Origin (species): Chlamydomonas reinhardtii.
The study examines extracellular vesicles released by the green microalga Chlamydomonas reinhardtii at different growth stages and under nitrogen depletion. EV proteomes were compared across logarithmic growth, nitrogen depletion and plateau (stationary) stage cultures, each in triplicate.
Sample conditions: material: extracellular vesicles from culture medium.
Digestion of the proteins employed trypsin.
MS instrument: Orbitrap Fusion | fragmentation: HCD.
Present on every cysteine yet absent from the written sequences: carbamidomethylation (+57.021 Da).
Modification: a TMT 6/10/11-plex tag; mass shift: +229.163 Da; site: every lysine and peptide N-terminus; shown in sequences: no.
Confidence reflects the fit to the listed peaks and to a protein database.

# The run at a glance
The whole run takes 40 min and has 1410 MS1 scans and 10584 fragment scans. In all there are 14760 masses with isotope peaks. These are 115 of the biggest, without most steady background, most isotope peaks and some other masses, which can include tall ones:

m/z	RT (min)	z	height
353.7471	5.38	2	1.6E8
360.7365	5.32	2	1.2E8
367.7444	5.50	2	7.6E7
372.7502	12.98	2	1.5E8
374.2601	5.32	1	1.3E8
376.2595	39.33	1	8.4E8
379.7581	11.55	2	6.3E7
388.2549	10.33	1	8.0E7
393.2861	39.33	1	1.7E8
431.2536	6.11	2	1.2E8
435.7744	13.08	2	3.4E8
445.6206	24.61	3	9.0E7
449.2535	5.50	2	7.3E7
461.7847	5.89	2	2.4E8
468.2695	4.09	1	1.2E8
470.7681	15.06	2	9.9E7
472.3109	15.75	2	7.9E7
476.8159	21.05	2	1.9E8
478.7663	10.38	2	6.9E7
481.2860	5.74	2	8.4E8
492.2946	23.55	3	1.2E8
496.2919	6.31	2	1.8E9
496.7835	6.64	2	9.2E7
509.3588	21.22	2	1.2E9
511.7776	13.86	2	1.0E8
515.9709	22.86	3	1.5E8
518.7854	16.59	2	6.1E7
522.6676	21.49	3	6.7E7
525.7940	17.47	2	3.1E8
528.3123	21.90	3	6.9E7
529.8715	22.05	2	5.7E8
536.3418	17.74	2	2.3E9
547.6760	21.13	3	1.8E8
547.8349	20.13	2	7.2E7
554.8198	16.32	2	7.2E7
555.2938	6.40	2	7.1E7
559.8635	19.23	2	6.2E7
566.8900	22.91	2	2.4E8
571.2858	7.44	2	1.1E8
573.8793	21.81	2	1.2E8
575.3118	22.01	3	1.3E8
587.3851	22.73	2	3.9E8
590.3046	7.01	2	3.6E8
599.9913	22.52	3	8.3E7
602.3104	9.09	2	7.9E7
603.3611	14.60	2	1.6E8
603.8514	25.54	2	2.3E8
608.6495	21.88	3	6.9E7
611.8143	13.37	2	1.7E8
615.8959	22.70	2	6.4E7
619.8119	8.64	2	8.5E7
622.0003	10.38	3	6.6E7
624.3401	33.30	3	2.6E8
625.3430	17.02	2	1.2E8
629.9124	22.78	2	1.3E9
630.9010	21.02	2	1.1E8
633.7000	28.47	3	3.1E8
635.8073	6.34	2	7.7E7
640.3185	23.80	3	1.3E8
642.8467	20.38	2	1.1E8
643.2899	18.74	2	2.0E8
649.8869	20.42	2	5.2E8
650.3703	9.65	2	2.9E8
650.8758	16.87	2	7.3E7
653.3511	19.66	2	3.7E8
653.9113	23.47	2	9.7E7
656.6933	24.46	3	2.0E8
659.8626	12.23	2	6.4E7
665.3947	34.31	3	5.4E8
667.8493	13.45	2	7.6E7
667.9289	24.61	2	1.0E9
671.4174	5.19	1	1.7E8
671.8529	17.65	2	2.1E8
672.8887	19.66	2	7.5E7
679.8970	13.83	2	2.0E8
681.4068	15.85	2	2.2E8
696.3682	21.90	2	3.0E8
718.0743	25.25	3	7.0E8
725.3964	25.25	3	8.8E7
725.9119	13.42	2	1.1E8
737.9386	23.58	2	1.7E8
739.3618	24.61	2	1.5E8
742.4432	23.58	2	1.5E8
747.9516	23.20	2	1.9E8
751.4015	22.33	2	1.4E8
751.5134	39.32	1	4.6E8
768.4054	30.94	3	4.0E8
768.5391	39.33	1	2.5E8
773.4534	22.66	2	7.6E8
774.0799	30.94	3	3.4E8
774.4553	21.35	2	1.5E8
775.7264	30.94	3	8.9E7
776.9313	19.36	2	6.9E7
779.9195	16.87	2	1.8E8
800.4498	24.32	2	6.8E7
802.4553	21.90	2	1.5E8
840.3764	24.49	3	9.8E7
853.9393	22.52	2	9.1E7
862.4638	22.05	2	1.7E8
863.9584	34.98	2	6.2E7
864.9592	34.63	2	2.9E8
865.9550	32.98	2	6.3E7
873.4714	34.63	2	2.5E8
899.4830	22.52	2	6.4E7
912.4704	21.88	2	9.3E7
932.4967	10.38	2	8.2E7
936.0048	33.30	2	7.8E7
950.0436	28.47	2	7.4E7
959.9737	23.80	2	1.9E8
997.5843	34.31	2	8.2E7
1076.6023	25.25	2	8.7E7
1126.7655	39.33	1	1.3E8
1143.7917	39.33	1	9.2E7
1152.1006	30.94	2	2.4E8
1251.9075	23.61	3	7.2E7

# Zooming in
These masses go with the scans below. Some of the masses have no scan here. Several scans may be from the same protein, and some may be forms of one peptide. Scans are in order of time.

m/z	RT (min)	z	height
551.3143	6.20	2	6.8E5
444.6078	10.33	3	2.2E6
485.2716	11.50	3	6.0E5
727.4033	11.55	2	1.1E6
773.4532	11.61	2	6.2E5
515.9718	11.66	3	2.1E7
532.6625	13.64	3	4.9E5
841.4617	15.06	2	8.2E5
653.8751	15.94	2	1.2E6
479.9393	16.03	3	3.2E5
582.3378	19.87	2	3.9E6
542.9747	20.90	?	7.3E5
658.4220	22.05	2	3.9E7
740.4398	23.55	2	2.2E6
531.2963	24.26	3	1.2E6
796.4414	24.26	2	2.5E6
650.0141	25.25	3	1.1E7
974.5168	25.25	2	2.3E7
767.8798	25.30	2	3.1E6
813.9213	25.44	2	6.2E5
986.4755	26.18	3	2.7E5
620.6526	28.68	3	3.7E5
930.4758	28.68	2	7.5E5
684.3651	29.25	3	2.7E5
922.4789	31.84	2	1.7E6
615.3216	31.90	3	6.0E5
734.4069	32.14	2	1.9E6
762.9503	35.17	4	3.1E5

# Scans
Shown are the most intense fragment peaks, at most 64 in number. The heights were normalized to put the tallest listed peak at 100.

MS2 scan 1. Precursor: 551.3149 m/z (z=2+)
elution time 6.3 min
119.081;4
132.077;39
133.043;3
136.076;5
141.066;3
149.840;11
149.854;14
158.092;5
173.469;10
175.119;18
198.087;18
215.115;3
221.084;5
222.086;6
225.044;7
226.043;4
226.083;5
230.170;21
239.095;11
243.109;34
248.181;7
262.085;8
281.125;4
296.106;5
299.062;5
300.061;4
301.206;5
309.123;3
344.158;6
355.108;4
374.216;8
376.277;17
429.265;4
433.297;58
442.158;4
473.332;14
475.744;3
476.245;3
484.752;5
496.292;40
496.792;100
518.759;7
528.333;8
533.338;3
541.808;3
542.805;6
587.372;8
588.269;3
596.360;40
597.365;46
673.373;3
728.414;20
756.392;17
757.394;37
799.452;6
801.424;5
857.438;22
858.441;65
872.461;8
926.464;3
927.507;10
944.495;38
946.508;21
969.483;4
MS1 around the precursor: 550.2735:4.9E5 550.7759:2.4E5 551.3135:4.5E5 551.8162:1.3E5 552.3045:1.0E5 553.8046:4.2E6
What each peak is: 175.119 y1+ +R, 374.216 y3+ +AQ, 673.373 y6+ +VAE, 801.424 y7+ +Q, 301.206 b1+ +A, 429.265 b2+ +Q, 528.333 b3+ +V, 728.414 b5+ +AE, 799.452 b6+ +A, 927.507 b7+ +Q, 158.092 y1-NH3+, 542.805 prec-NH3++, 230.170 intact tag
Match: AQVAEAQR (confidence 0.65)
Source protein: GB1/RHD3-type G domain-containing protein (CHLRE_16g676200v5, A0A2K3CVD6), if the peptide is right

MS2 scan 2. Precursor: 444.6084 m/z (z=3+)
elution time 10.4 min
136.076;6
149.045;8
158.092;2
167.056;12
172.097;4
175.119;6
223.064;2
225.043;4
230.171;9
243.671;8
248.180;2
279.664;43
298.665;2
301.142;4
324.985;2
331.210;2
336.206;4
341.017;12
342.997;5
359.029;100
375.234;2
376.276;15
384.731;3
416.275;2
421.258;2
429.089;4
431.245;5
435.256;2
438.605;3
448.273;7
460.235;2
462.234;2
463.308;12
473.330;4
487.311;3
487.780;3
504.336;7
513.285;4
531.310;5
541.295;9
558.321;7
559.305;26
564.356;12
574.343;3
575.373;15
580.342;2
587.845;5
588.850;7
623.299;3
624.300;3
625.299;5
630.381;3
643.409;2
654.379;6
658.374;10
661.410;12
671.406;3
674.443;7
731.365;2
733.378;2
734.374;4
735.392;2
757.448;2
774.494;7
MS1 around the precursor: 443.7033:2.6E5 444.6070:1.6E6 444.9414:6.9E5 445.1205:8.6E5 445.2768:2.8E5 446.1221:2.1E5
What each peak is: 376.276 y1+ +K, 463.308 y2+ +S, 564.356 y3+ +T, 661.410 y4+ +P, 331.210 y4++, 774.494 y5+ +L, 558.321 b3+ +RGD, 279.664 b3++, 671.406 b4+ +L, 336.206 b4++, 384.731 b5++ +P, 435.256 b6++ +T, 541.295 b3-NH3+, 654.379 b4-NH3+, 643.409 a4+, 438.605 prec-H2O+++, 230.171 intact tag
Match: RGDLPTSK (confidence 0.98)
Source protein: Chlorophyllase (CHLRE_03g148750v5, A0A2K3DVK9)

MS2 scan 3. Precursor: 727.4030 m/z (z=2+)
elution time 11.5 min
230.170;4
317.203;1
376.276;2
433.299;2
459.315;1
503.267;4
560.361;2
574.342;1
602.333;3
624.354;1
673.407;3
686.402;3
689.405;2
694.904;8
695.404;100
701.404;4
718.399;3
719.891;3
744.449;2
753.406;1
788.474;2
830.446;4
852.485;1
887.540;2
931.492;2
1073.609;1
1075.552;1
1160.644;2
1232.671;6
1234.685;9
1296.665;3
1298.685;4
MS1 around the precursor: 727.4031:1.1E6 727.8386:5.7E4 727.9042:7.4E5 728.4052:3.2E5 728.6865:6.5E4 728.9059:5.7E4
What each peak is: 376.276 y1+ +K, 624.354 y3+ +TM(ox), 753.406 y4+ +E, 317.203 b1+ +S, 503.267 b3+ +GE, 602.333 b4+ +V, 701.404 b5+ +V, 830.446 b6+ +E, 931.492 b7+ +T, 459.315 y2-CH4SO+, 560.361 y3-CH4SO+, 689.405 y4-CH4SO+, 788.474 y5-CH4SO+, 887.540 y6-CH4SO+, 1073.609 y8-CH4SO+, 574.342 a4+, 673.407 a5+, 695.404 prec-CH4SO++, 718.399 prec-H2O++, 230.170 intact tag
Match: SGEVVETM(ox)K (confidence 0.90)
Source protein: Uncharacterized protein (CHLRE_11g475150v5, A8JFQ9)

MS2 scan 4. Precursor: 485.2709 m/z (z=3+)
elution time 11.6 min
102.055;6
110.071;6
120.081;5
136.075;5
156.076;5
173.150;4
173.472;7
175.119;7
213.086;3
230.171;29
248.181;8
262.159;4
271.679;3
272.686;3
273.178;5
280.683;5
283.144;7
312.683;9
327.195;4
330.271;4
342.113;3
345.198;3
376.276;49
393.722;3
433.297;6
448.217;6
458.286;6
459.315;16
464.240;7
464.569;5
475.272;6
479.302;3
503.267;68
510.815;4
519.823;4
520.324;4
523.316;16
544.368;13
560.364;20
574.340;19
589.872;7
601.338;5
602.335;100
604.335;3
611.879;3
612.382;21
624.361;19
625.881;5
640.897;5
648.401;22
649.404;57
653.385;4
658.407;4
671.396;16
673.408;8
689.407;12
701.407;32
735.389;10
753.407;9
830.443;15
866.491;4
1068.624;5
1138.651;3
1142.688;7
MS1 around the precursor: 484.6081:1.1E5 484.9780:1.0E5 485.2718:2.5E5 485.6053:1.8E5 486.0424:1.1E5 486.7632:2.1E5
The same neutral mass as scan 3, at another charge and at about the same time. Shared peaks include that scan's b3+, b4+, b5+, b6+, y1+, y3+ and y4+.
What each peak is: 376.276 y1+ +K, 523.316 y2+ +M(ox), 262.159 y2++, 624.361 y3+ +T, 312.683 y3++, 753.407 y4+ +E, 503.267 b3+ +SGE, 602.335 b4+ +V, 701.407 b5+ +V, 830.443 b6+ +E, 459.315 y2-CH4SO+, 560.364 y3-CH4SO+, 280.683 y3-CH4SO++, 689.407 y4-CH4SO+, 735.389 y4-H2O+, 475.272 a3+, 574.340 a4+, 673.408 a5+, 102.055 imm(E), 230.171 intact tag
Match: SGEVVETM(ox)K (confidence 0.99)
Source protein: Uncharacterized protein (CHLRE_11g475150v5, A8JFQ9)

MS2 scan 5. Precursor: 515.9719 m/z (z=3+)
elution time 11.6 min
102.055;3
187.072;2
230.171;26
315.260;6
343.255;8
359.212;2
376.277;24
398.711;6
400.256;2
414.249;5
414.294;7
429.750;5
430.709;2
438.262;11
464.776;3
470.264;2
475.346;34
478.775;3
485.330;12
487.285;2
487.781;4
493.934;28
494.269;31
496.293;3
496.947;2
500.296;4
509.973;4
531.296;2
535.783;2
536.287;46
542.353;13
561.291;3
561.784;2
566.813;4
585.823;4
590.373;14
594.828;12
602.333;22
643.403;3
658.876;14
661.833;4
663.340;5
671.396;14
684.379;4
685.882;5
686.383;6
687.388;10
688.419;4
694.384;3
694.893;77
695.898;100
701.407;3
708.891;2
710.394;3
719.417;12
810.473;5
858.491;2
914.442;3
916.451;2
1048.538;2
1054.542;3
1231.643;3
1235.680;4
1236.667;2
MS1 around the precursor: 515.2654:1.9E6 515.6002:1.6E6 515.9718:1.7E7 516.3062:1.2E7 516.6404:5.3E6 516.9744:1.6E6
What each peak is: 376.277 y1+ +K, 475.346 y2+ +V, 590.373 y3+ +D, 719.417 y4+ +E, 438.262 y5++ +R, 531.296 y7++ +GE, 566.813 y8++ +A, 602.333 y9++ +A, 343.255 b1+ +I, 414.294 b2+ +A, 485.330 b3+ +A, 542.353 b4+ +G, 671.396 b5+ +E, 414.249 b6++ +R, 478.775 b7++ +E, 536.287 b8++ +D, 585.823 b9++ +V, 701.407 y4-H2O+, 858.491 y5-NH3+, 429.750 y5-NH3++, 494.269 y6-NH3++, 810.473 b6-NH3+, 470.264 b7-NH3++, 1054.542 b8-NH3+, 315.260 a1+, 643.403 a5+, 509.973 prec-H2O+++, 187.072 internal-GE, 102.055 imm(E), 230.171 intact tag
Match: IAAGEREDVK (confidence 0.99)
Source protein: ABC transporter domain-containing protein (CHLRE_14g618400v5, A0A2K3CXR7)

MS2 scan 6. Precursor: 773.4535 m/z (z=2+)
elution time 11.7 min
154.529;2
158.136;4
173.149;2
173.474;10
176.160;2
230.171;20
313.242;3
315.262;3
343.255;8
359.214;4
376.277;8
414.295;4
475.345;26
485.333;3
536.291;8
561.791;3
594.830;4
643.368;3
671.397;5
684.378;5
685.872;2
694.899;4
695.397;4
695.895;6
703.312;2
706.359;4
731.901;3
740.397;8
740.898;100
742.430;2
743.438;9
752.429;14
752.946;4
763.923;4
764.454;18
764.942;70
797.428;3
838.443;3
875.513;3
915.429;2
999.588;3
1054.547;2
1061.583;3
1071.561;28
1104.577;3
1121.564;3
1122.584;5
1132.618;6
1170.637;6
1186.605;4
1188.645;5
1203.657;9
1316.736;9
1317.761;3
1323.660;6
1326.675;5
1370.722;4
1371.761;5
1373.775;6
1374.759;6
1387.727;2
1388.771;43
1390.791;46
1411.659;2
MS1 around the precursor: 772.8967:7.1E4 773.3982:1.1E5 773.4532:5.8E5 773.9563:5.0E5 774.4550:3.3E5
Same neutral mass as scan 5, at another charge and at about the same time. Recurring here: scan 5's b1+, b2+, b3+, b5+, b8++, y1+ and y2+.
What each peak is: 376.277 y1+ +K, 475.345 y2+ +V, 875.513 y5+ +RED, 1061.583 y7+ +GE, 1132.618 y8+ +A, 1203.657 y9+ +A, 343.255 b1+ +I, 414.295 b2+ +A, 485.333 b3+ +A, 671.397 b5+ +GE, 1071.561 b8+ +RED, 536.291 b8++, 1170.637 b9+ +V, 1054.547 b8-NH3+, 315.262 a1+, 764.454 prec-H2O++, 764.942 prec-NH3++, 230.171 intact tag
Match: IAAGEREDVK (confidence 0.99)
Source protein: ABC transporter domain-containing protein (CHLRE_14g618400v5, A0A2K3CXR7)

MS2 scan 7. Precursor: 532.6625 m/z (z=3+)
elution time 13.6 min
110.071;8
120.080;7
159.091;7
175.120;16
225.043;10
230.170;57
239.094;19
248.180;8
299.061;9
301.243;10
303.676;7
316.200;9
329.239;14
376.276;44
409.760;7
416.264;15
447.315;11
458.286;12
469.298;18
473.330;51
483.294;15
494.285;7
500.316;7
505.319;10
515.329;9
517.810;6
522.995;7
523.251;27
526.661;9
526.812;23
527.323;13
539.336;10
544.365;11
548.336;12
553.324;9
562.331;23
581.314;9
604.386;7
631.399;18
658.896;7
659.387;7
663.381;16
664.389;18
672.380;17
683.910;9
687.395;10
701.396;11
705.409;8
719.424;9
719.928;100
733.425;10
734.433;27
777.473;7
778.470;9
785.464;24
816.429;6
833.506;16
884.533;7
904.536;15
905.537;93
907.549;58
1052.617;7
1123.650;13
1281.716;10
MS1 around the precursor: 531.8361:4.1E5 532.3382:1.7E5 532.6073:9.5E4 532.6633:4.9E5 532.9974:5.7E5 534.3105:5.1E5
What each peak is: 376.276 y1+ +K, 473.330 y2+ +P, 544.365 y3+ +A, 631.399 y4+ +S, 316.200 y4++, 778.470 y5+ +F, 409.760 b4++, 483.294 b5++ +F, 1052.617 b6+ +S, 526.812 b6++, 1123.650 b7+ +A, 562.331 b7++, 517.810 b6-H2O++, 553.324 b7-H2O++, 526.661 prec-H2O+++, 120.080 imm(F), 230.170 intact tag
Match: KGSSFSAPK (confidence 0.99)
Source protein: 38 kDa ribosome-associated protein (Rap38, Q6Y682)

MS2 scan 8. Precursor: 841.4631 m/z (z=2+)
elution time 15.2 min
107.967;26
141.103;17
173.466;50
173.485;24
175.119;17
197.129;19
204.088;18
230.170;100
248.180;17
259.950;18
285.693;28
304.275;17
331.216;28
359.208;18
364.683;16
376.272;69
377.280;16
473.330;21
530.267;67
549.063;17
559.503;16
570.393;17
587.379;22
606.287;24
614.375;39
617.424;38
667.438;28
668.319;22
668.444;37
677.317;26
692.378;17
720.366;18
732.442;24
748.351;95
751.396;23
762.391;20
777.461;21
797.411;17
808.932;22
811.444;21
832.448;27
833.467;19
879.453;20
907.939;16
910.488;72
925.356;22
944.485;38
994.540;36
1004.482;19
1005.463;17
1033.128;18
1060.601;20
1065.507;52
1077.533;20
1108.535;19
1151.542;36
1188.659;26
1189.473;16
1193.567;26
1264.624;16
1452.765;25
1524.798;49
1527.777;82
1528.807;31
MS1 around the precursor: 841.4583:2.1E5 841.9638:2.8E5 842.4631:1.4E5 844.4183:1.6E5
What each peak is: 376.272 y1+ +K, 617.424 y3+ +QL, 732.442 y4+ +D, 1060.601 y7+ +EQA, 1188.659 y8+ +Q, 331.216 b1+ +T, 751.396 b4+ +YQE, 879.453 b5+ +Q, 1065.507 b7+ +AD, 1193.567 b8+ +Q, 832.448 prec-H2O++, 230.170 intact tag
Match: TYQEQADQLK (confidence 0.99)
Source protein: Chloroplast vesicle-inducing protein in plastids 1 (CHLRE_13g583550v5, Q66YD0)

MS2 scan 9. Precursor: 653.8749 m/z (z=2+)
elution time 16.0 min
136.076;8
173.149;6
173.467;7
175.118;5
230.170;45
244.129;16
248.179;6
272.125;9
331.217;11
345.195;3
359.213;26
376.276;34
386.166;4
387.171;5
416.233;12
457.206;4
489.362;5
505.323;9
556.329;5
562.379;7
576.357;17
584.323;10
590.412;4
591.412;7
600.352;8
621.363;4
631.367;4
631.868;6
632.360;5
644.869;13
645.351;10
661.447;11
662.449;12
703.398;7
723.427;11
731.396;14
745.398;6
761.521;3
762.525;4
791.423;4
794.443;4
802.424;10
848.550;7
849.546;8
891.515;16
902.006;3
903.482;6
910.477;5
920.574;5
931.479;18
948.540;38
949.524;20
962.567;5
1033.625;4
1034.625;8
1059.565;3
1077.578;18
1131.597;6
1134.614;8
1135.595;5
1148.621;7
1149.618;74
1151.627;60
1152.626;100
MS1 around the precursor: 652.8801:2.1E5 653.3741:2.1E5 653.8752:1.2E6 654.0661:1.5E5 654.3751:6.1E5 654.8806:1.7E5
What each peak is: 376.276 y1+ +K, 505.323 y2+ +E, 576.357 y3+ +A, 723.427 y4+ +F, 891.515 y6+ +PA, 948.540 y7+ +G, 359.213 b1+ +E, 416.233 b2+ +G, 584.323 b4+ +PA, 731.396 b5+ +F, 802.424 b6+ +A, 931.479 b7+ +E, 331.217 a1+, 556.329 a4+, 703.398 a5+, 903.482 a7+, 644.869 prec-H2O++, 645.351 prec-NH3++, 230.170 intact tag
Match: EGPAFAEK (confidence 0.99)
Source protein: CBS domain-containing protein (CHLRE_02g112600v5, A0A2K3E328)

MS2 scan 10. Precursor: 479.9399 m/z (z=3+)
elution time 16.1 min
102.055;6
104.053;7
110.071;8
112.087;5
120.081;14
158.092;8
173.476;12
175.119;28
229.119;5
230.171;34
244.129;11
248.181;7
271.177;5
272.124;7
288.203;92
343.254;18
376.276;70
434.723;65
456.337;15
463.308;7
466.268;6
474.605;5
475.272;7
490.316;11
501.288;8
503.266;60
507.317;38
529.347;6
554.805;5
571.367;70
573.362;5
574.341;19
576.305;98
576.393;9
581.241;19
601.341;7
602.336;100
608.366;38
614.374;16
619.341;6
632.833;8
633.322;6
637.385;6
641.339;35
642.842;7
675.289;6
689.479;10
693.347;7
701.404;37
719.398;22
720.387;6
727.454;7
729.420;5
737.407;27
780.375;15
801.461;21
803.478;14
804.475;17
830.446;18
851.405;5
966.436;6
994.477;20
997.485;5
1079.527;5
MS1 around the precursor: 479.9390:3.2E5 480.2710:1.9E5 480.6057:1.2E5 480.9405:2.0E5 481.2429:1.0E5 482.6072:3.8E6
Compared with scan 4, the neutral mass is about 15.99 Da lighter. The peaks in common include that scan's b3+, b4+, b5+, b6+ and y1+. Shifted by that mass: that scan's y2+ to 507.317, y3+ to 608.366, y4+ to 737.407.
What each peak is: 376.276 y1+ +K, 507.317 y2+ +M, 608.366 y3+ +T, 737.407 y4+ +E, 503.266 b3+ +SGE, 602.336 b4+ +V, 701.404 b5+ +V, 830.446 b6+ +E, 719.398 y4-H2O+, 720.387 y4-NH3+, 475.272 a3+, 574.341 a4+, 102.055 imm(E), 104.053 imm(M), 230.171 intact tag
Match: SGEVVETMK (confidence 0.99)
Source protein: Uncharacterized protein (CHLRE_11g475150v5, A8JFQ9)

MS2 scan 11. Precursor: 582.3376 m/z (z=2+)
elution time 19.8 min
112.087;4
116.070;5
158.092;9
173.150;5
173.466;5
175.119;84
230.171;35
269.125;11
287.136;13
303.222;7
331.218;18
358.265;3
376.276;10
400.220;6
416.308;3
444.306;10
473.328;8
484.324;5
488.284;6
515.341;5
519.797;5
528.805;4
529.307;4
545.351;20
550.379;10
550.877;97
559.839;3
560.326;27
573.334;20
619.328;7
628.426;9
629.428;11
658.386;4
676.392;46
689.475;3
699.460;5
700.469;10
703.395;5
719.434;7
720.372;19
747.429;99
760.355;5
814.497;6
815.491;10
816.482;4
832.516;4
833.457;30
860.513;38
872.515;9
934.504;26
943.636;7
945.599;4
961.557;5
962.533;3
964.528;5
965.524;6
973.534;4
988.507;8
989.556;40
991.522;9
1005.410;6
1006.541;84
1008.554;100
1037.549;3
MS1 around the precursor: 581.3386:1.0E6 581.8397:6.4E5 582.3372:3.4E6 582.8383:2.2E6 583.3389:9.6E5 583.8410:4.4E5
What each peak is: 175.119 y1+ +R, 488.284 y4+ +AIE, 619.328 y5+ +M, 720.372 y6+ +T, 833.457 y7+ +L, 331.218 b1+ +T, 444.306 b2+ +L, 545.351 b3+ +T, 676.392 b4+ +M, 747.429 b5+ +A, 860.513 b6+ +I, 989.556 b7+ +E, 158.092 y1-NH3+, 287.136 y2-NH3+, 400.220 y3-NH3+, 658.386 b4-H2O+, 303.222 a1+, 416.308 a2+, 719.434 a5+, 832.516 a6+, 961.557 a7+, 573.334 prec-H2O++, 112.087 imm(R-NH3), 230.171 intact tag
Match: TLTMAIER (confidence 0.99)
Source protein: ABC transporter domain-containing protein (CHLRE_14g618400v5, A0A2K3CXR7)

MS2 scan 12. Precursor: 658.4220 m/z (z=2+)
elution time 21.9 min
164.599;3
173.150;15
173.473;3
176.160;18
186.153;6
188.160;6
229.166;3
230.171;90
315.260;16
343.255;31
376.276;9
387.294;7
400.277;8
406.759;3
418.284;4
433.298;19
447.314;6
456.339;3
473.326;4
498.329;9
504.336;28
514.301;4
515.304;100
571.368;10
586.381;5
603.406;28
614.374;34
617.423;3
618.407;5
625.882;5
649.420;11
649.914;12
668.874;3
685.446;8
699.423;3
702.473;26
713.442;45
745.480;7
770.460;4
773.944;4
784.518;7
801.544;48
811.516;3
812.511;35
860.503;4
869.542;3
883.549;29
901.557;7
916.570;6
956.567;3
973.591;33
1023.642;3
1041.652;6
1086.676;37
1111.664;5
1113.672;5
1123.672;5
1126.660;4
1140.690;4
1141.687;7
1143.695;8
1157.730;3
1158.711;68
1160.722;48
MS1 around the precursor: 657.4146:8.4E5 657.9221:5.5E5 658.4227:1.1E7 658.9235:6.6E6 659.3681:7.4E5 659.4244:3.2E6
What each peak is: 376.276 y1+ +K, 504.336 y2+ +Q, 745.480 y4+ +IQ, 860.503 y5+ +D, 973.591 y6+ +L, 343.255 b1+ +L, 456.339 b2+ +L, 571.368 b3+ +D, 812.511 b5+ +IQ, 956.567 y6-NH3+, 315.260 a1+, 784.518 a5+, 649.420 prec-H2O++, 649.914 prec-NH3++, 230.171 intact tag
Match: LLDIQQK (confidence 0.35); alternatively LLDQAVAK (confidence 0.25)
More than one sequence is compatible with the scan.
Source protein: Flagellar associated protein (CHLRE_14g614850v5, A0A2K3CXH6), if the peptide is right

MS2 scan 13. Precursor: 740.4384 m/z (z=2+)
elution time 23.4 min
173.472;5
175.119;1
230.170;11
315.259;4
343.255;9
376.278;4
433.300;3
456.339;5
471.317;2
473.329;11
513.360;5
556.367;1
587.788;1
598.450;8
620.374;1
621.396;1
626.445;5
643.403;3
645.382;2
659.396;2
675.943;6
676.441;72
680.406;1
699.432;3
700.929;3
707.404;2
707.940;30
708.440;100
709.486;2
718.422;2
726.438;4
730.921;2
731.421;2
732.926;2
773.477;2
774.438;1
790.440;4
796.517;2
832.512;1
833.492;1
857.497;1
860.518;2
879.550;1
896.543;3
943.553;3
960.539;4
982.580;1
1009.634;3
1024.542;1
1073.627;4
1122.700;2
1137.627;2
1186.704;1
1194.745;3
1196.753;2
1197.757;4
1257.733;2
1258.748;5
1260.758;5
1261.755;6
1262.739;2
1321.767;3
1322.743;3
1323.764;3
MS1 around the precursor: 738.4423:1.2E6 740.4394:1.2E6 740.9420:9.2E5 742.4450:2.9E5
What each peak is: 376.278 y1+ +K, 473.329 y2+ +P, 620.374 y3+ +M(ox), 707.404 y4+ +S, 1024.542 y7+ +GIM(ox), 1137.627 y8+ +L, 343.255 b1+ +L, 456.339 b2+ +L, 513.360 b3+ +G, 626.445 b4+ +I, 773.477 b5+ +M(ox), 860.518 b6+ +S, 556.367 y3-CH4SO+, 643.403 y4-CH4SO+, 790.440 y5-CH4SO+, 960.539 y7-CH4SO+, 1073.627 y8-CH4SO+, 709.486 b5-CH4SO+, 796.517 b6-CH4SO+, 943.553 b7-CH4SO+, 315.259 a1+, 598.450 a4+, 708.440 prec-CH4SO++, 230.170 intact tag
Match: LLGIM(ox)SM(ox)PK (confidence 0.90)
Source protein: ABC transporter domain-containing protein (CHLRE_14g618400v5, A0A2K3CXR7)

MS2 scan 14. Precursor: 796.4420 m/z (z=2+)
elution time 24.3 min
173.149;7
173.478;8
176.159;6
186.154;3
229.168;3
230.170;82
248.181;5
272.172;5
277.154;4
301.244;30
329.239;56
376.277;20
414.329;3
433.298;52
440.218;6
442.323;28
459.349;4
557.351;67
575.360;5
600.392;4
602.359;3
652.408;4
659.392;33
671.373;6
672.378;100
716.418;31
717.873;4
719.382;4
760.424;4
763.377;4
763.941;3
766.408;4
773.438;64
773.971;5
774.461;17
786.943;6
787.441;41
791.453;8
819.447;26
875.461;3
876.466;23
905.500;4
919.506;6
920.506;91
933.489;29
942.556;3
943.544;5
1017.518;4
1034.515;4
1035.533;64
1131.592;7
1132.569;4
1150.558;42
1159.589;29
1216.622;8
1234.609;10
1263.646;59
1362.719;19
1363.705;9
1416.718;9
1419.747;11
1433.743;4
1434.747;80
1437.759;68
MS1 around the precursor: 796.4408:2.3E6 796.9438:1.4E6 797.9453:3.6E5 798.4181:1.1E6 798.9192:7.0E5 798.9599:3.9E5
What each peak is: 376.277 y1+ +K, 433.298 y2+ +G, 659.392 y4+ +PE, 716.418 y5+ +G, 773.438 y6+ +G, 920.506 y7+ +F, 1035.533 y8+ +D, 1150.558 y9+ +D, 1263.646 y10+ +L, 329.239 b1+ +V, 442.323 b2+ +L, 557.351 b3+ +D, 672.378 b4+ +D, 819.447 b5+ +F, 876.466 b6+ +G, 933.489 b7+ +G, 1159.589 b9+ +PE, 1017.518 y8-H2O+, 301.244 a1+, 414.329 a2+, 791.453 a5+, 905.500 a7+, 1131.592 a9+, 787.441 prec-H2O++, 230.170 intact tag
Match: VLDDFGGPEGK (confidence 0.99)
Source protein: SM/Sec1-family protein (CHLRE_11g467699v5, A0A2K3D7R4)

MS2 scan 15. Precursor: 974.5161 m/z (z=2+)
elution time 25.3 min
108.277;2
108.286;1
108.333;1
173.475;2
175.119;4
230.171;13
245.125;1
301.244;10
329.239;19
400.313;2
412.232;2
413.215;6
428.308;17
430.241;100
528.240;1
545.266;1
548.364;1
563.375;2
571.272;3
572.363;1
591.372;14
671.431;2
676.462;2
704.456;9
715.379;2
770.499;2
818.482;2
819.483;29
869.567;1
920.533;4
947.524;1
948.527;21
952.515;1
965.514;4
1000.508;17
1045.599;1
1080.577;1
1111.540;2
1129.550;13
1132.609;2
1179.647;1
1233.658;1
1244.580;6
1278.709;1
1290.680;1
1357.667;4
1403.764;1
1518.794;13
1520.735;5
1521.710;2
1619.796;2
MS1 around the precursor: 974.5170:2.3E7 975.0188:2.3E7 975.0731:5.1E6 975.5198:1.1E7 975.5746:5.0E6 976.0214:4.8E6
What each peak is: 175.119 y1+ +R, 430.241 y4+ +PAS, 545.266 y5+ +D, 715.379 y7+ +GL, 1000.508 y10+ +PST, 1129.550 y11+ +E, 1244.580 y12+ +D, 1357.667 y13+ +L, 1520.735 y14+ +Y, 1619.796 y15+ +V, 329.239 b1+ +V, 428.308 b2+ +V, 591.372 b3+ +Y, 704.456 b4+ +L, 819.483 b5+ +D, 948.527 b6+ +E, 1132.609 b8+ +PS, 1233.658 b9+ +T, 1290.680 b10+ +G, 1403.764 b11+ +L, 1518.794 b12+ +D, 245.125 y2-NH3+, 412.232 y4-H2O+, 413.215 y4-NH3+, 528.240 y5-NH3+, 1111.540 y11-H2O+, 301.244 a1+, 400.313 a2+, 563.375 a3+, 676.462 a4+, 920.533 a6+, 965.514 prec-H2O++, 571.272 internal-PSTGLD, 230.171 intact tag
Match: VVYLDEPSTGLDPASR (confidence 0.99)
Source protein: ABC transporter domain-containing protein (CHLRE_14g618400v5, A0A2K3CXR7)
Probable co-eluting peptide: GVSVVVVATSSADATK [z=2] - 548.364 y3+, 572.363 b4+, 671.431 b5+, 770.499 b6+, 869.567 b7+, 1080.577 y9+, 1179.647 y10+, 1278.709 y11+

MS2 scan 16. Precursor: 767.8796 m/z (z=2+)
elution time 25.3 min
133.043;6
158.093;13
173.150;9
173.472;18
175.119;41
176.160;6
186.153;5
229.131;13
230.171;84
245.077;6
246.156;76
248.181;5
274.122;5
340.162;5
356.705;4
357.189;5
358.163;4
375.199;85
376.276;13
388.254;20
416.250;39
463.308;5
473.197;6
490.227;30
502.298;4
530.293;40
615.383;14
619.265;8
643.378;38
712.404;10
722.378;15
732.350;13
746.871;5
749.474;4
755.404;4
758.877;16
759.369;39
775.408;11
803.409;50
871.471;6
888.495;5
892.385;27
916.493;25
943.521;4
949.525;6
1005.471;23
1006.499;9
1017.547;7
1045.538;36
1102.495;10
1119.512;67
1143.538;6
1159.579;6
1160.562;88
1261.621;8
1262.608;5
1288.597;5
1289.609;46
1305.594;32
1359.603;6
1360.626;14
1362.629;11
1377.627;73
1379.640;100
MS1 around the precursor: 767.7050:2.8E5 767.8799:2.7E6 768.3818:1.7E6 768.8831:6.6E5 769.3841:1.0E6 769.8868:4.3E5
What each peak is: 175.119 y1+ +R, 246.156 y2+ +A, 375.199 y3+ +E, 490.227 y4+ +D, 619.265 y5+ +E, 732.350 y6+ +L, 892.385 y7+ +C, 1005.471 y8+ +L, 1119.512 y9+ +N, 416.250 b1+ +W, 530.293 b2+ +N, 643.378 b3+ +L, 803.409 b4+ +C, 916.493 b5+ +L, 1045.538 b6+ +E, 1160.562 b7+ +D, 1289.609 b8+ +E, 158.093 y1-NH3+, 229.131 y2-NH3+, 357.189 y3-H2O+, 473.197 y4-NH3+, 358.163 y6-NH3++, 1102.495 y9-NH3+, 1143.538 b7-NH3+, 388.254 a1+, 502.298 a2+, 615.383 a3+, 775.408 a4+, 888.495 a5+, 1017.547 a6+, 758.877 prec-H2O++, 759.369 prec-NH3++, 245.077 internal-ED, 274.122 internal-LC, 133.043 imm(C(cam)), 230.171 intact tag
Match: WNLCLEDEAR (confidence 0.99)
Source protein: Uncharacterized protein (CHLRE_11g475150v5, A8JFQ9)

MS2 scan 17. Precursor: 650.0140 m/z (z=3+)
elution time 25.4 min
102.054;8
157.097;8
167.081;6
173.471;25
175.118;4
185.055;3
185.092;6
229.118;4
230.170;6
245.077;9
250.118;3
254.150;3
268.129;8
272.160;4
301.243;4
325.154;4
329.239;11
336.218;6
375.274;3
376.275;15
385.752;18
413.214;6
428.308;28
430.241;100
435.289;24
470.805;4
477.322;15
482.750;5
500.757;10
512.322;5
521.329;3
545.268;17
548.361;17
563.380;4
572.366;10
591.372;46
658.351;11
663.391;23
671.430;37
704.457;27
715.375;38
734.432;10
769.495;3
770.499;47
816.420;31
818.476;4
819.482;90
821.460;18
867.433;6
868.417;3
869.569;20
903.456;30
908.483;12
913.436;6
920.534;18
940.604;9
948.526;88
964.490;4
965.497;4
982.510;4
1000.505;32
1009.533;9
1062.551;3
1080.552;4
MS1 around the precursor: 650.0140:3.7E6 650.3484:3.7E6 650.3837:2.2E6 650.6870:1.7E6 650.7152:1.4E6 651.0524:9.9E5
Same neutral mass as scan 15, at another charge and at about the same time. Recurring here: that scan's b4+, b5+, b6+, y1+, y4+, y5+, y7+ and y10+.
What each peak is: 175.118 y1+ +R, 430.241 y4+ +PAS, 545.268 y5+ +D, 658.351 y6+ +L, 715.375 y7+ +G, 816.420 y8+ +T, 903.456 y9+ +S, 1000.505 y10+ +P, 500.757 y10++, 329.239 b1+ +V, 428.308 b2+ +V, 591.372 b3+ +Y, 704.457 b4+ +L, 819.482 b5+ +D, 948.526 b6+ +E, 413.214 y4-NH3+, 301.243 a1+, 563.380 a3+, 920.534 a6+, 157.097 internal-PS-CO, 167.081 internal-PS-H2O, 185.092 internal-PS, 229.118 internal-LD, 245.077 internal-DE, 254.150 internal-TGL-H2O, 272.160 internal-TGL, 102.054 imm(E), 230.170 intact tag
Match: VVYLDEPSTGLDPASR (confidence 0.99)
Source protein: ABC transporter domain-containing protein (CHLRE_14g618400v5, A0A2K3CXR7)
Probable co-eluting peptide: GVSVVVVATSSADATK [z=3] - 376.275 y1+, 477.322 y2+, 548.361 y3+, 663.391 y4+, 671.430 b5+, 770.499 b6+, 821.460 y6+, 869.569 b7+, 908.483 y7+, 940.604 b8+, 1009.533 y8+

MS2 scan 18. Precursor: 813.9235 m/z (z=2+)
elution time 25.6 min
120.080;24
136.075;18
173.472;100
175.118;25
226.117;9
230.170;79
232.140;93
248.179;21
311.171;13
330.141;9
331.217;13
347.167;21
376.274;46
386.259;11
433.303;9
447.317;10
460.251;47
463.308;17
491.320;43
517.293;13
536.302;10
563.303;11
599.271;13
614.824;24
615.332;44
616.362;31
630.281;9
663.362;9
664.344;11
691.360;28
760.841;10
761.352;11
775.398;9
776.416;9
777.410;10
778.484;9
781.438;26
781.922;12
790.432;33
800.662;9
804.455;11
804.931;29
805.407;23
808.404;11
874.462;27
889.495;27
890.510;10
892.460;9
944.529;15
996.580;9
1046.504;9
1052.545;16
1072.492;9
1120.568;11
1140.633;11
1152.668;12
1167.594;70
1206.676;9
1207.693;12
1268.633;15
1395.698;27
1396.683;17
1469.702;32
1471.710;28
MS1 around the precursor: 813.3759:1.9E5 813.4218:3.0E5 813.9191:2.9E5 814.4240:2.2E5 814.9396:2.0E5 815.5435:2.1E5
What each peak is: 175.118 y1+ +R, 232.140 y2+ +G, 347.167 y3+ +N(deam), 460.251 y4+ +I, 1268.633 y11+, 563.303 b3+ +EGF, 691.360 b4+ +Q, 790.432 b5+ +V, 889.495 b6+ +V, 1167.594 b8+ +YD, 1395.698 b10+ +IN(deam), 330.141 y3-NH3+, 331.217 a1+, 663.362 a4+, 805.407 prec-NH3++, 120.080 imm(F), 136.075 imm(Y), 230.170 intact tag
Match: EGFQVVYDIN(deam)GR (confidence 0.99)
Source protein: 38 kDa ribosome-associated protein (Rap38, Q6Y682)

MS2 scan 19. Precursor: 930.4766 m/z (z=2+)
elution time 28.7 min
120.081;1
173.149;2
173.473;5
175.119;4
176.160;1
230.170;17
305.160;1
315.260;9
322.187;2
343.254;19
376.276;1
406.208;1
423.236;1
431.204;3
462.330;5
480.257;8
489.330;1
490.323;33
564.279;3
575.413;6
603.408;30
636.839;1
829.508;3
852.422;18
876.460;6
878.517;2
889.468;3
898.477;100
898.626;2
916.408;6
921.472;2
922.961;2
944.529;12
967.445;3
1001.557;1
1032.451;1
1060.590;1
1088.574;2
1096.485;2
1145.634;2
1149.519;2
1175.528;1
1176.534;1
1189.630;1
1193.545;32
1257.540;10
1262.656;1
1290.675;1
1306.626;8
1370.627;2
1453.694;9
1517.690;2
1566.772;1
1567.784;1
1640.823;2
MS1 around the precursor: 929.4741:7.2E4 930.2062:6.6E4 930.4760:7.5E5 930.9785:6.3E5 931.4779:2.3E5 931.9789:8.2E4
What each peak is: 175.119 y1+ +R, 322.187 y2+ +F, 423.236 y3+ +T, 916.408 y8+, 1257.540 y11+ +PED, 1370.627 y12+ +L, 1517.690 y13+ +F, 343.254 b1+ +L, 490.323 b2+ +F, 603.408 b3+ +L, 829.508 b5+ +PE, 944.529 b6+ +D, 1001.557 b7+ +G, 1088.574 b8+ +S, 1189.630 b9+ +T, 1290.675 b10+ +T, 305.160 y2-NH3+, 406.208 y3-NH3+, 852.422 y8-CH4SO+, 967.445 y9-CH4SO+, 1096.485 y10-CH4SO+, 1193.545 y11-CH4SO+, 1306.626 y12-CH4SO+, 1453.694 y13-CH4SO+, 315.260 a1+, 462.330 a2+, 575.413 a3+, 1060.590 a8+, 898.477 prec-CH4SO++, 921.472 prec-H2O++, 120.081 imm(F), 230.170 intact tag
Match: LFLPEDGSTTM(ox)TFR (confidence 0.99)
Source protein: Uncharacterized protein (CHLRE_11g475150v5, A8JFQ9)

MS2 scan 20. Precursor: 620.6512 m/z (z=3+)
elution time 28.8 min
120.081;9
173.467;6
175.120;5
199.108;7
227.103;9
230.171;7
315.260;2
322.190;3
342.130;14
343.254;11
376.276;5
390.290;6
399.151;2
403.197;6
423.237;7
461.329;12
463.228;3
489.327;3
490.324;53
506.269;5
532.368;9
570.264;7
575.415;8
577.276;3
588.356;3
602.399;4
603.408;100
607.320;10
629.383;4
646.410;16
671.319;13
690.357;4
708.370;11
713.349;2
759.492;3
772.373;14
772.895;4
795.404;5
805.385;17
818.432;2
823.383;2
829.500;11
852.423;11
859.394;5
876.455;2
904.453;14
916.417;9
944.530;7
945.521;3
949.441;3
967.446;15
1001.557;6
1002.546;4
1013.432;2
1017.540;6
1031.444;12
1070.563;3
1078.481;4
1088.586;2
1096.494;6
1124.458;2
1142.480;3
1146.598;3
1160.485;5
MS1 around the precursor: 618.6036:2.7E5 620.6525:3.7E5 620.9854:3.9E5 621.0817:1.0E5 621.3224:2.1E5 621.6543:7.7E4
The same neutral mass as scan 19, in a different charge state and at about the same time. The peaks in common include that scan's b5+, b6+, b7+, b8+, y1+, y2+, y3+ and y8+.
What each peak is: 175.120 y1+ +R, 322.190 y2+ +F, 423.237 y3+ +T, 570.264 y4+ +M(ox), 671.319 y5+ +T, 772.373 y6+ +T, 859.394 y7+ +S, 916.417 y8+ +G, 1031.444 y9+ +D, 1160.485 y10+ +E, 343.254 b1+ +L, 490.324 b2+ +F, 603.408 b3+ +L, 829.500 b5+ +PE, 944.530 b6+ +D, 1001.557 b7+ +G, 1088.586 b8+ +S, 506.269 y4-CH4SO+, 607.320 y5-CH4SO+, 708.370 y6-CH4SO+, 795.404 y7-CH4SO+, 852.423 y8-CH4SO+, 967.446 y9-CH4SO+, 1013.432 y9-H2O+, 1096.494 y10-CH4SO+, 1142.480 y10-H2O+, 1070.563 b8-H2O+, 315.260 a1+, 575.415 a3+, 199.108 internal-PE-CO, 227.103 internal-PE, 342.130 internal-PED, 399.151 internal-PEDG, 120.081 imm(F), 230.171 intact tag
Match: LFLPEDGSTTM(ox)TFR (confidence 0.99)
Source protein: Uncharacterized protein (CHLRE_11g475150v5, A8JFQ9)

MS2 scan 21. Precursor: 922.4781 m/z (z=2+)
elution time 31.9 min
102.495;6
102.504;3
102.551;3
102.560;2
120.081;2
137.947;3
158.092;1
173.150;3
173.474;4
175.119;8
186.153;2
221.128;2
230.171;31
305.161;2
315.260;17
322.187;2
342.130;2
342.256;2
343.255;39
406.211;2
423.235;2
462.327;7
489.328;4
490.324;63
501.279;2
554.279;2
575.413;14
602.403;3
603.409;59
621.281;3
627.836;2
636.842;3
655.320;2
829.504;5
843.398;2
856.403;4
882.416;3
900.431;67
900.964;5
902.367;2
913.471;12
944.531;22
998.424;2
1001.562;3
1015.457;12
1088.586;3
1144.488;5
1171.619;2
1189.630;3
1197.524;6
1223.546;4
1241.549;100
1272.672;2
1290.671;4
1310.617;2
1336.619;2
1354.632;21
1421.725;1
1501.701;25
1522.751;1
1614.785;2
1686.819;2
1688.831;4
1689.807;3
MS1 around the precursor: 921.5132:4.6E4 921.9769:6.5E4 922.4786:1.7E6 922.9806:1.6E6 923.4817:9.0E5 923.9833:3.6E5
Against scan 20, this peptide measures about 15.99 Da lighter. Shared peaks include scan 20's b3+, b5+, b6+, b7+, b8+, y1+, y2+ and y3+. Moved by the same mass: scan 20's y4+ to 554.279, y5+ to 655.320, y7+ to 843.398, y8+ to 900.431, y9+ to 1015.457.
What each peak is: 175.119 y1+ +R, 322.187 y2+ +F, 423.235 y3+ +T, 554.279 y4+ +M, 655.320 y5+ +T, 843.398 y7+ +ST, 900.431 y8+ +G, 1015.457 y9+ +D, 1144.488 y10+ +E, 1241.549 y11+ +P, 621.281 y11++, 1354.632 y12+ +L, 1501.701 y13+ +F, 343.255 b1+ +L, 490.324 b2+ +F, 603.409 b3+ +L, 829.504 b5+ +PE, 944.531 b6+ +D, 1001.562 b7+ +G, 1088.586 b8+ +S, 1189.630 b9+ +T, 1290.671 b10+ +T, 1421.725 b11+ +M, 158.092 y1-NH3+, 305.161 y2-NH3+, 406.211 y3-NH3+, 882.416 y8-H2O+, 998.424 y9-NH3+, 1223.546 y11-H2O+, 1336.619 y12-H2O+, 1171.619 b9-H2O+, 1272.672 b10-H2O+, 315.260 a1+, 462.327 a2+, 575.413 a3+, 913.471 prec-H2O++, 342.130 internal-PED, 120.081 imm(F), 230.171 intact tag
Match: LFLPEDGSTTMTFR (confidence 0.99)
Source protein: Uncharacterized protein (CHLRE_11g475150v5, A8JFQ9)

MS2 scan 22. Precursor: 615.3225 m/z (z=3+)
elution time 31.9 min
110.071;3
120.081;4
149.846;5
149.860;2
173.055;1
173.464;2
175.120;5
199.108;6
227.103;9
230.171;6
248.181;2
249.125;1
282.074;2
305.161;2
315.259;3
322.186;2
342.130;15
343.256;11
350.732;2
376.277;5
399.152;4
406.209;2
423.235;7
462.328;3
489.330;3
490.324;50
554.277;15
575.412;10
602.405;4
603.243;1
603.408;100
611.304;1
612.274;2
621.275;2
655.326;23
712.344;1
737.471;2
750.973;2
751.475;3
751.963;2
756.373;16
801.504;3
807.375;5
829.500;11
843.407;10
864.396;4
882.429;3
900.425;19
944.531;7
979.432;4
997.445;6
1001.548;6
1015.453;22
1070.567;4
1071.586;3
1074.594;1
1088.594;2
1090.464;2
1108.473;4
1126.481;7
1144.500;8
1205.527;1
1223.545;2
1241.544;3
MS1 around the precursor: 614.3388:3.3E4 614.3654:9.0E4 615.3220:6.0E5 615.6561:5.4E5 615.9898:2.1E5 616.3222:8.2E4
Same neutral mass as scan 21, in a different charge state and at about the same time. Recurring here: scan 21's y4+, y5+, y7+, y8+, y9+, y10+, y11+ and y11++.
What each peak is: 175.120 y1+ +R, 322.186 y2+ +F, 423.235 y3+ +T, 554.277 y4+ +M, 655.326 y5+ +T, 756.373 y6+ +T, 843.407 y7+ +S, 900.425 y8+ +G, 1015.453 y9+ +D, 1144.500 y10+ +E, 1241.544 y11+ +P, 621.275 y11++, 343.256 b1+ +L, 490.324 b2+ +F, 603.408 b3+ +L, 829.500 b5+ +PE, 944.531 b6+ +D, 1001.548 b7+ +G, 1088.594 b8+ +S, 305.161 y2-NH3+, 406.209 y3-NH3+, 997.445 y9-H2O+, 1126.481 y10-H2O+, 1223.545 y11-H2O+, 612.274 y11-H2O++, 1070.567 b8-H2O+, 315.259 a1+, 462.328 a2+, 575.412 a3+, 801.504 a5+, 173.055 internal-DG, 199.108 internal-PE-CO, 227.103 internal-PE, 249.125 internal-TF, 342.130 internal-PED, 399.152 internal-PEDG, 120.081 imm(F), 230.171 intact tag
Match: LFLPEDGSTTMTFR (confidence 0.99)
Source protein: Uncharacterized protein (CHLRE_11g475150v5, A8JFQ9)

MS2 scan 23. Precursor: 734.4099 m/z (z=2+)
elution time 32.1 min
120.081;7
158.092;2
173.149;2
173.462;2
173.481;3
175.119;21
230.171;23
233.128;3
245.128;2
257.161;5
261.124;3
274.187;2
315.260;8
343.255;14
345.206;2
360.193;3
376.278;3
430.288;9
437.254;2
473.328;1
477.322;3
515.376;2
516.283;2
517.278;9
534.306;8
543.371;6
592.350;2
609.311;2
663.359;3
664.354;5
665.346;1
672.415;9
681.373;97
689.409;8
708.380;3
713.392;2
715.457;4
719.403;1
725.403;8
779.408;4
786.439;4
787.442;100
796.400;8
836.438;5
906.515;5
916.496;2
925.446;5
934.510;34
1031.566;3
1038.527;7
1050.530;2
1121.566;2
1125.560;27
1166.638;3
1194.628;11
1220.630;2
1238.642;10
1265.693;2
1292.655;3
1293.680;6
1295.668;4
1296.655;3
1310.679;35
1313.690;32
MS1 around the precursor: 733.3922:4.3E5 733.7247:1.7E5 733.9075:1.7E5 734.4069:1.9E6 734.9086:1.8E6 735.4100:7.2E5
What each peak is: 175.119 y1+ +R, 274.187 y2+ +V, 437.254 y3+ +Y, 534.306 y4+ +P, 681.373 y5+ +F, 796.400 y6+ +D, 925.446 y7+ +E, 1038.527 y8+ +L, 1125.560 y9+ +S, 343.255 b1+ +L, 430.288 b2+ +S, 543.371 b3+ +L, 672.415 b4+ +E, 787.442 b5+ +D, 934.510 b6+ +F, 1031.566 b7+ +P, 1194.628 b8+ +Y, 158.092 y1-NH3+, 257.161 y2-NH3+, 517.278 y4-NH3+, 916.496 b6-H2O+, 315.260 a1+, 515.376 a3+, 906.515 a6+, 1166.638 a8+, 725.403 prec-H2O++, 233.128 internal-PY-CO, 245.128 internal-FP, 261.124 internal-PY, 360.193 internal-PYV, 120.081 imm(F), 230.171 intact tag
Match: LSLEDFPYVR (confidence 0.99)
Source protein: SM/Sec1-family protein (CHLRE_11g467699v5, A0A2K3D7R4)

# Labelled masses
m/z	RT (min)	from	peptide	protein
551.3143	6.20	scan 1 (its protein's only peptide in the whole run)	AQVAEAQR (uncertain)	GB1/RHD3-type G domain-containing protein (A0A2K3CVD6), if the peptide is right (rests on one peptide)
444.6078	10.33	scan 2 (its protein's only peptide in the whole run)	RGDLPTSK	Chlorophyllase (A0A2K3DVK9) (rests on one peptide)
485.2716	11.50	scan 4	SGEVVETM(ox)K	Uncharacterized protein (A8JFQ9)
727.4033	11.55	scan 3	SGEVVETM(ox)K	Uncharacterized protein (A8JFQ9)
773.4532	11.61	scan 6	IAAGEREDVK	ABC transporter domain-containing protein (A0A2K3CXR7)
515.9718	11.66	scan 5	IAAGEREDVK	ABC transporter domain-containing protein (A0A2K3CXR7)
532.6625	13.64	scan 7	KGSSFSAPK	Rap38
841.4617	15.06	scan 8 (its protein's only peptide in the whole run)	TYQEQADQLK	Chloroplast vesicle-inducing protein in plastids 1 (Q66YD0) (rests on one peptide)
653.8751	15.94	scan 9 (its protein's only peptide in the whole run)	EGPAFAEK	CBS domain-containing protein (A0A2K3E328) (rests on one peptide)
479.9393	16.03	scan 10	SGEVVETMK	Uncharacterized protein (A8JFQ9)
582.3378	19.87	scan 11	TLTMAIER	ABC transporter domain-containing protein (A0A2K3CXR7)
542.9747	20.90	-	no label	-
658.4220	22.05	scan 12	LLDIQQK (only a guess)	Flagellar associated protein (A0A2K3CXH6), if the peptide is right
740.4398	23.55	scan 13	LLGIM(ox)SM(ox)PK	ABC transporter domain-containing protein (A0A2K3CXR7)
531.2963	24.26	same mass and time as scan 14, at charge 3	VLDDFGGPEGK	SM/Sec1-family protein (A0A2K3D7R4)
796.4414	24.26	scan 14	VLDDFGGPEGK	SM/Sec1-family protein (A0A2K3D7R4)
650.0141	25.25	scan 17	VVYLDEPSTGLDPASR	ABC transporter domain-containing protein (A0A2K3CXR7)
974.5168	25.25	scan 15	VVYLDEPSTGLDPASR	ABC transporter domain-containing protein (A0A2K3CXR7)
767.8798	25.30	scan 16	WNLCLEDEAR	Uncharacterized protein (A8JFQ9)
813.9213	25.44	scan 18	EGFQVVYDIN(deam)GR	Rap38
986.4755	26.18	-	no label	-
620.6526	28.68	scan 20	LFLPEDGSTTM(ox)TFR	Uncharacterized protein (A8JFQ9)
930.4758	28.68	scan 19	LFLPEDGSTTM(ox)TFR	Uncharacterized protein (A8JFQ9)
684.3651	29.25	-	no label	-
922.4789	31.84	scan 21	LFLPEDGSTTMTFR	Uncharacterized protein (A8JFQ9)
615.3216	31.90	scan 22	LFLPEDGSTTMTFR	Uncharacterized protein (A8JFQ9)
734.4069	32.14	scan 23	LSLEDFPYVR	SM/Sec1-family protein (A0A2K3D7R4)
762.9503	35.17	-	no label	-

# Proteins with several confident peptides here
- Scans 3, 4, 10, 16, 19, 20, 21 and 22: 3 peptides of Uncharacterized protein (CHLRE_11g475150v5, A8JFQ9). These scans cover residues 92-100, 102-115 and 195-204 of its 361 residues.
- Scans 5, 6, 11, 13, 15 and 17: 4 peptides of ABC transporter domain-containing protein (CHLRE_14g618400v5, A0A2K3CXR7). These scans cover residues 394-402, 685-694, 736-743 and 872-887 of its 1034 residues.
- Scans 7 and 18: 2 peptides of 38 kDa ribosome-associated protein (Rap38, Q6Y682). These scans cover residues 134-145 and 381-389 of its 401 residues.
- Scans 14 and 23: 2 peptides of SM/Sec1-family protein (CHLRE_11g467699v5, A0A2K3D7R4). These scans cover residues 86-96 and 261-270 of its 629 residues.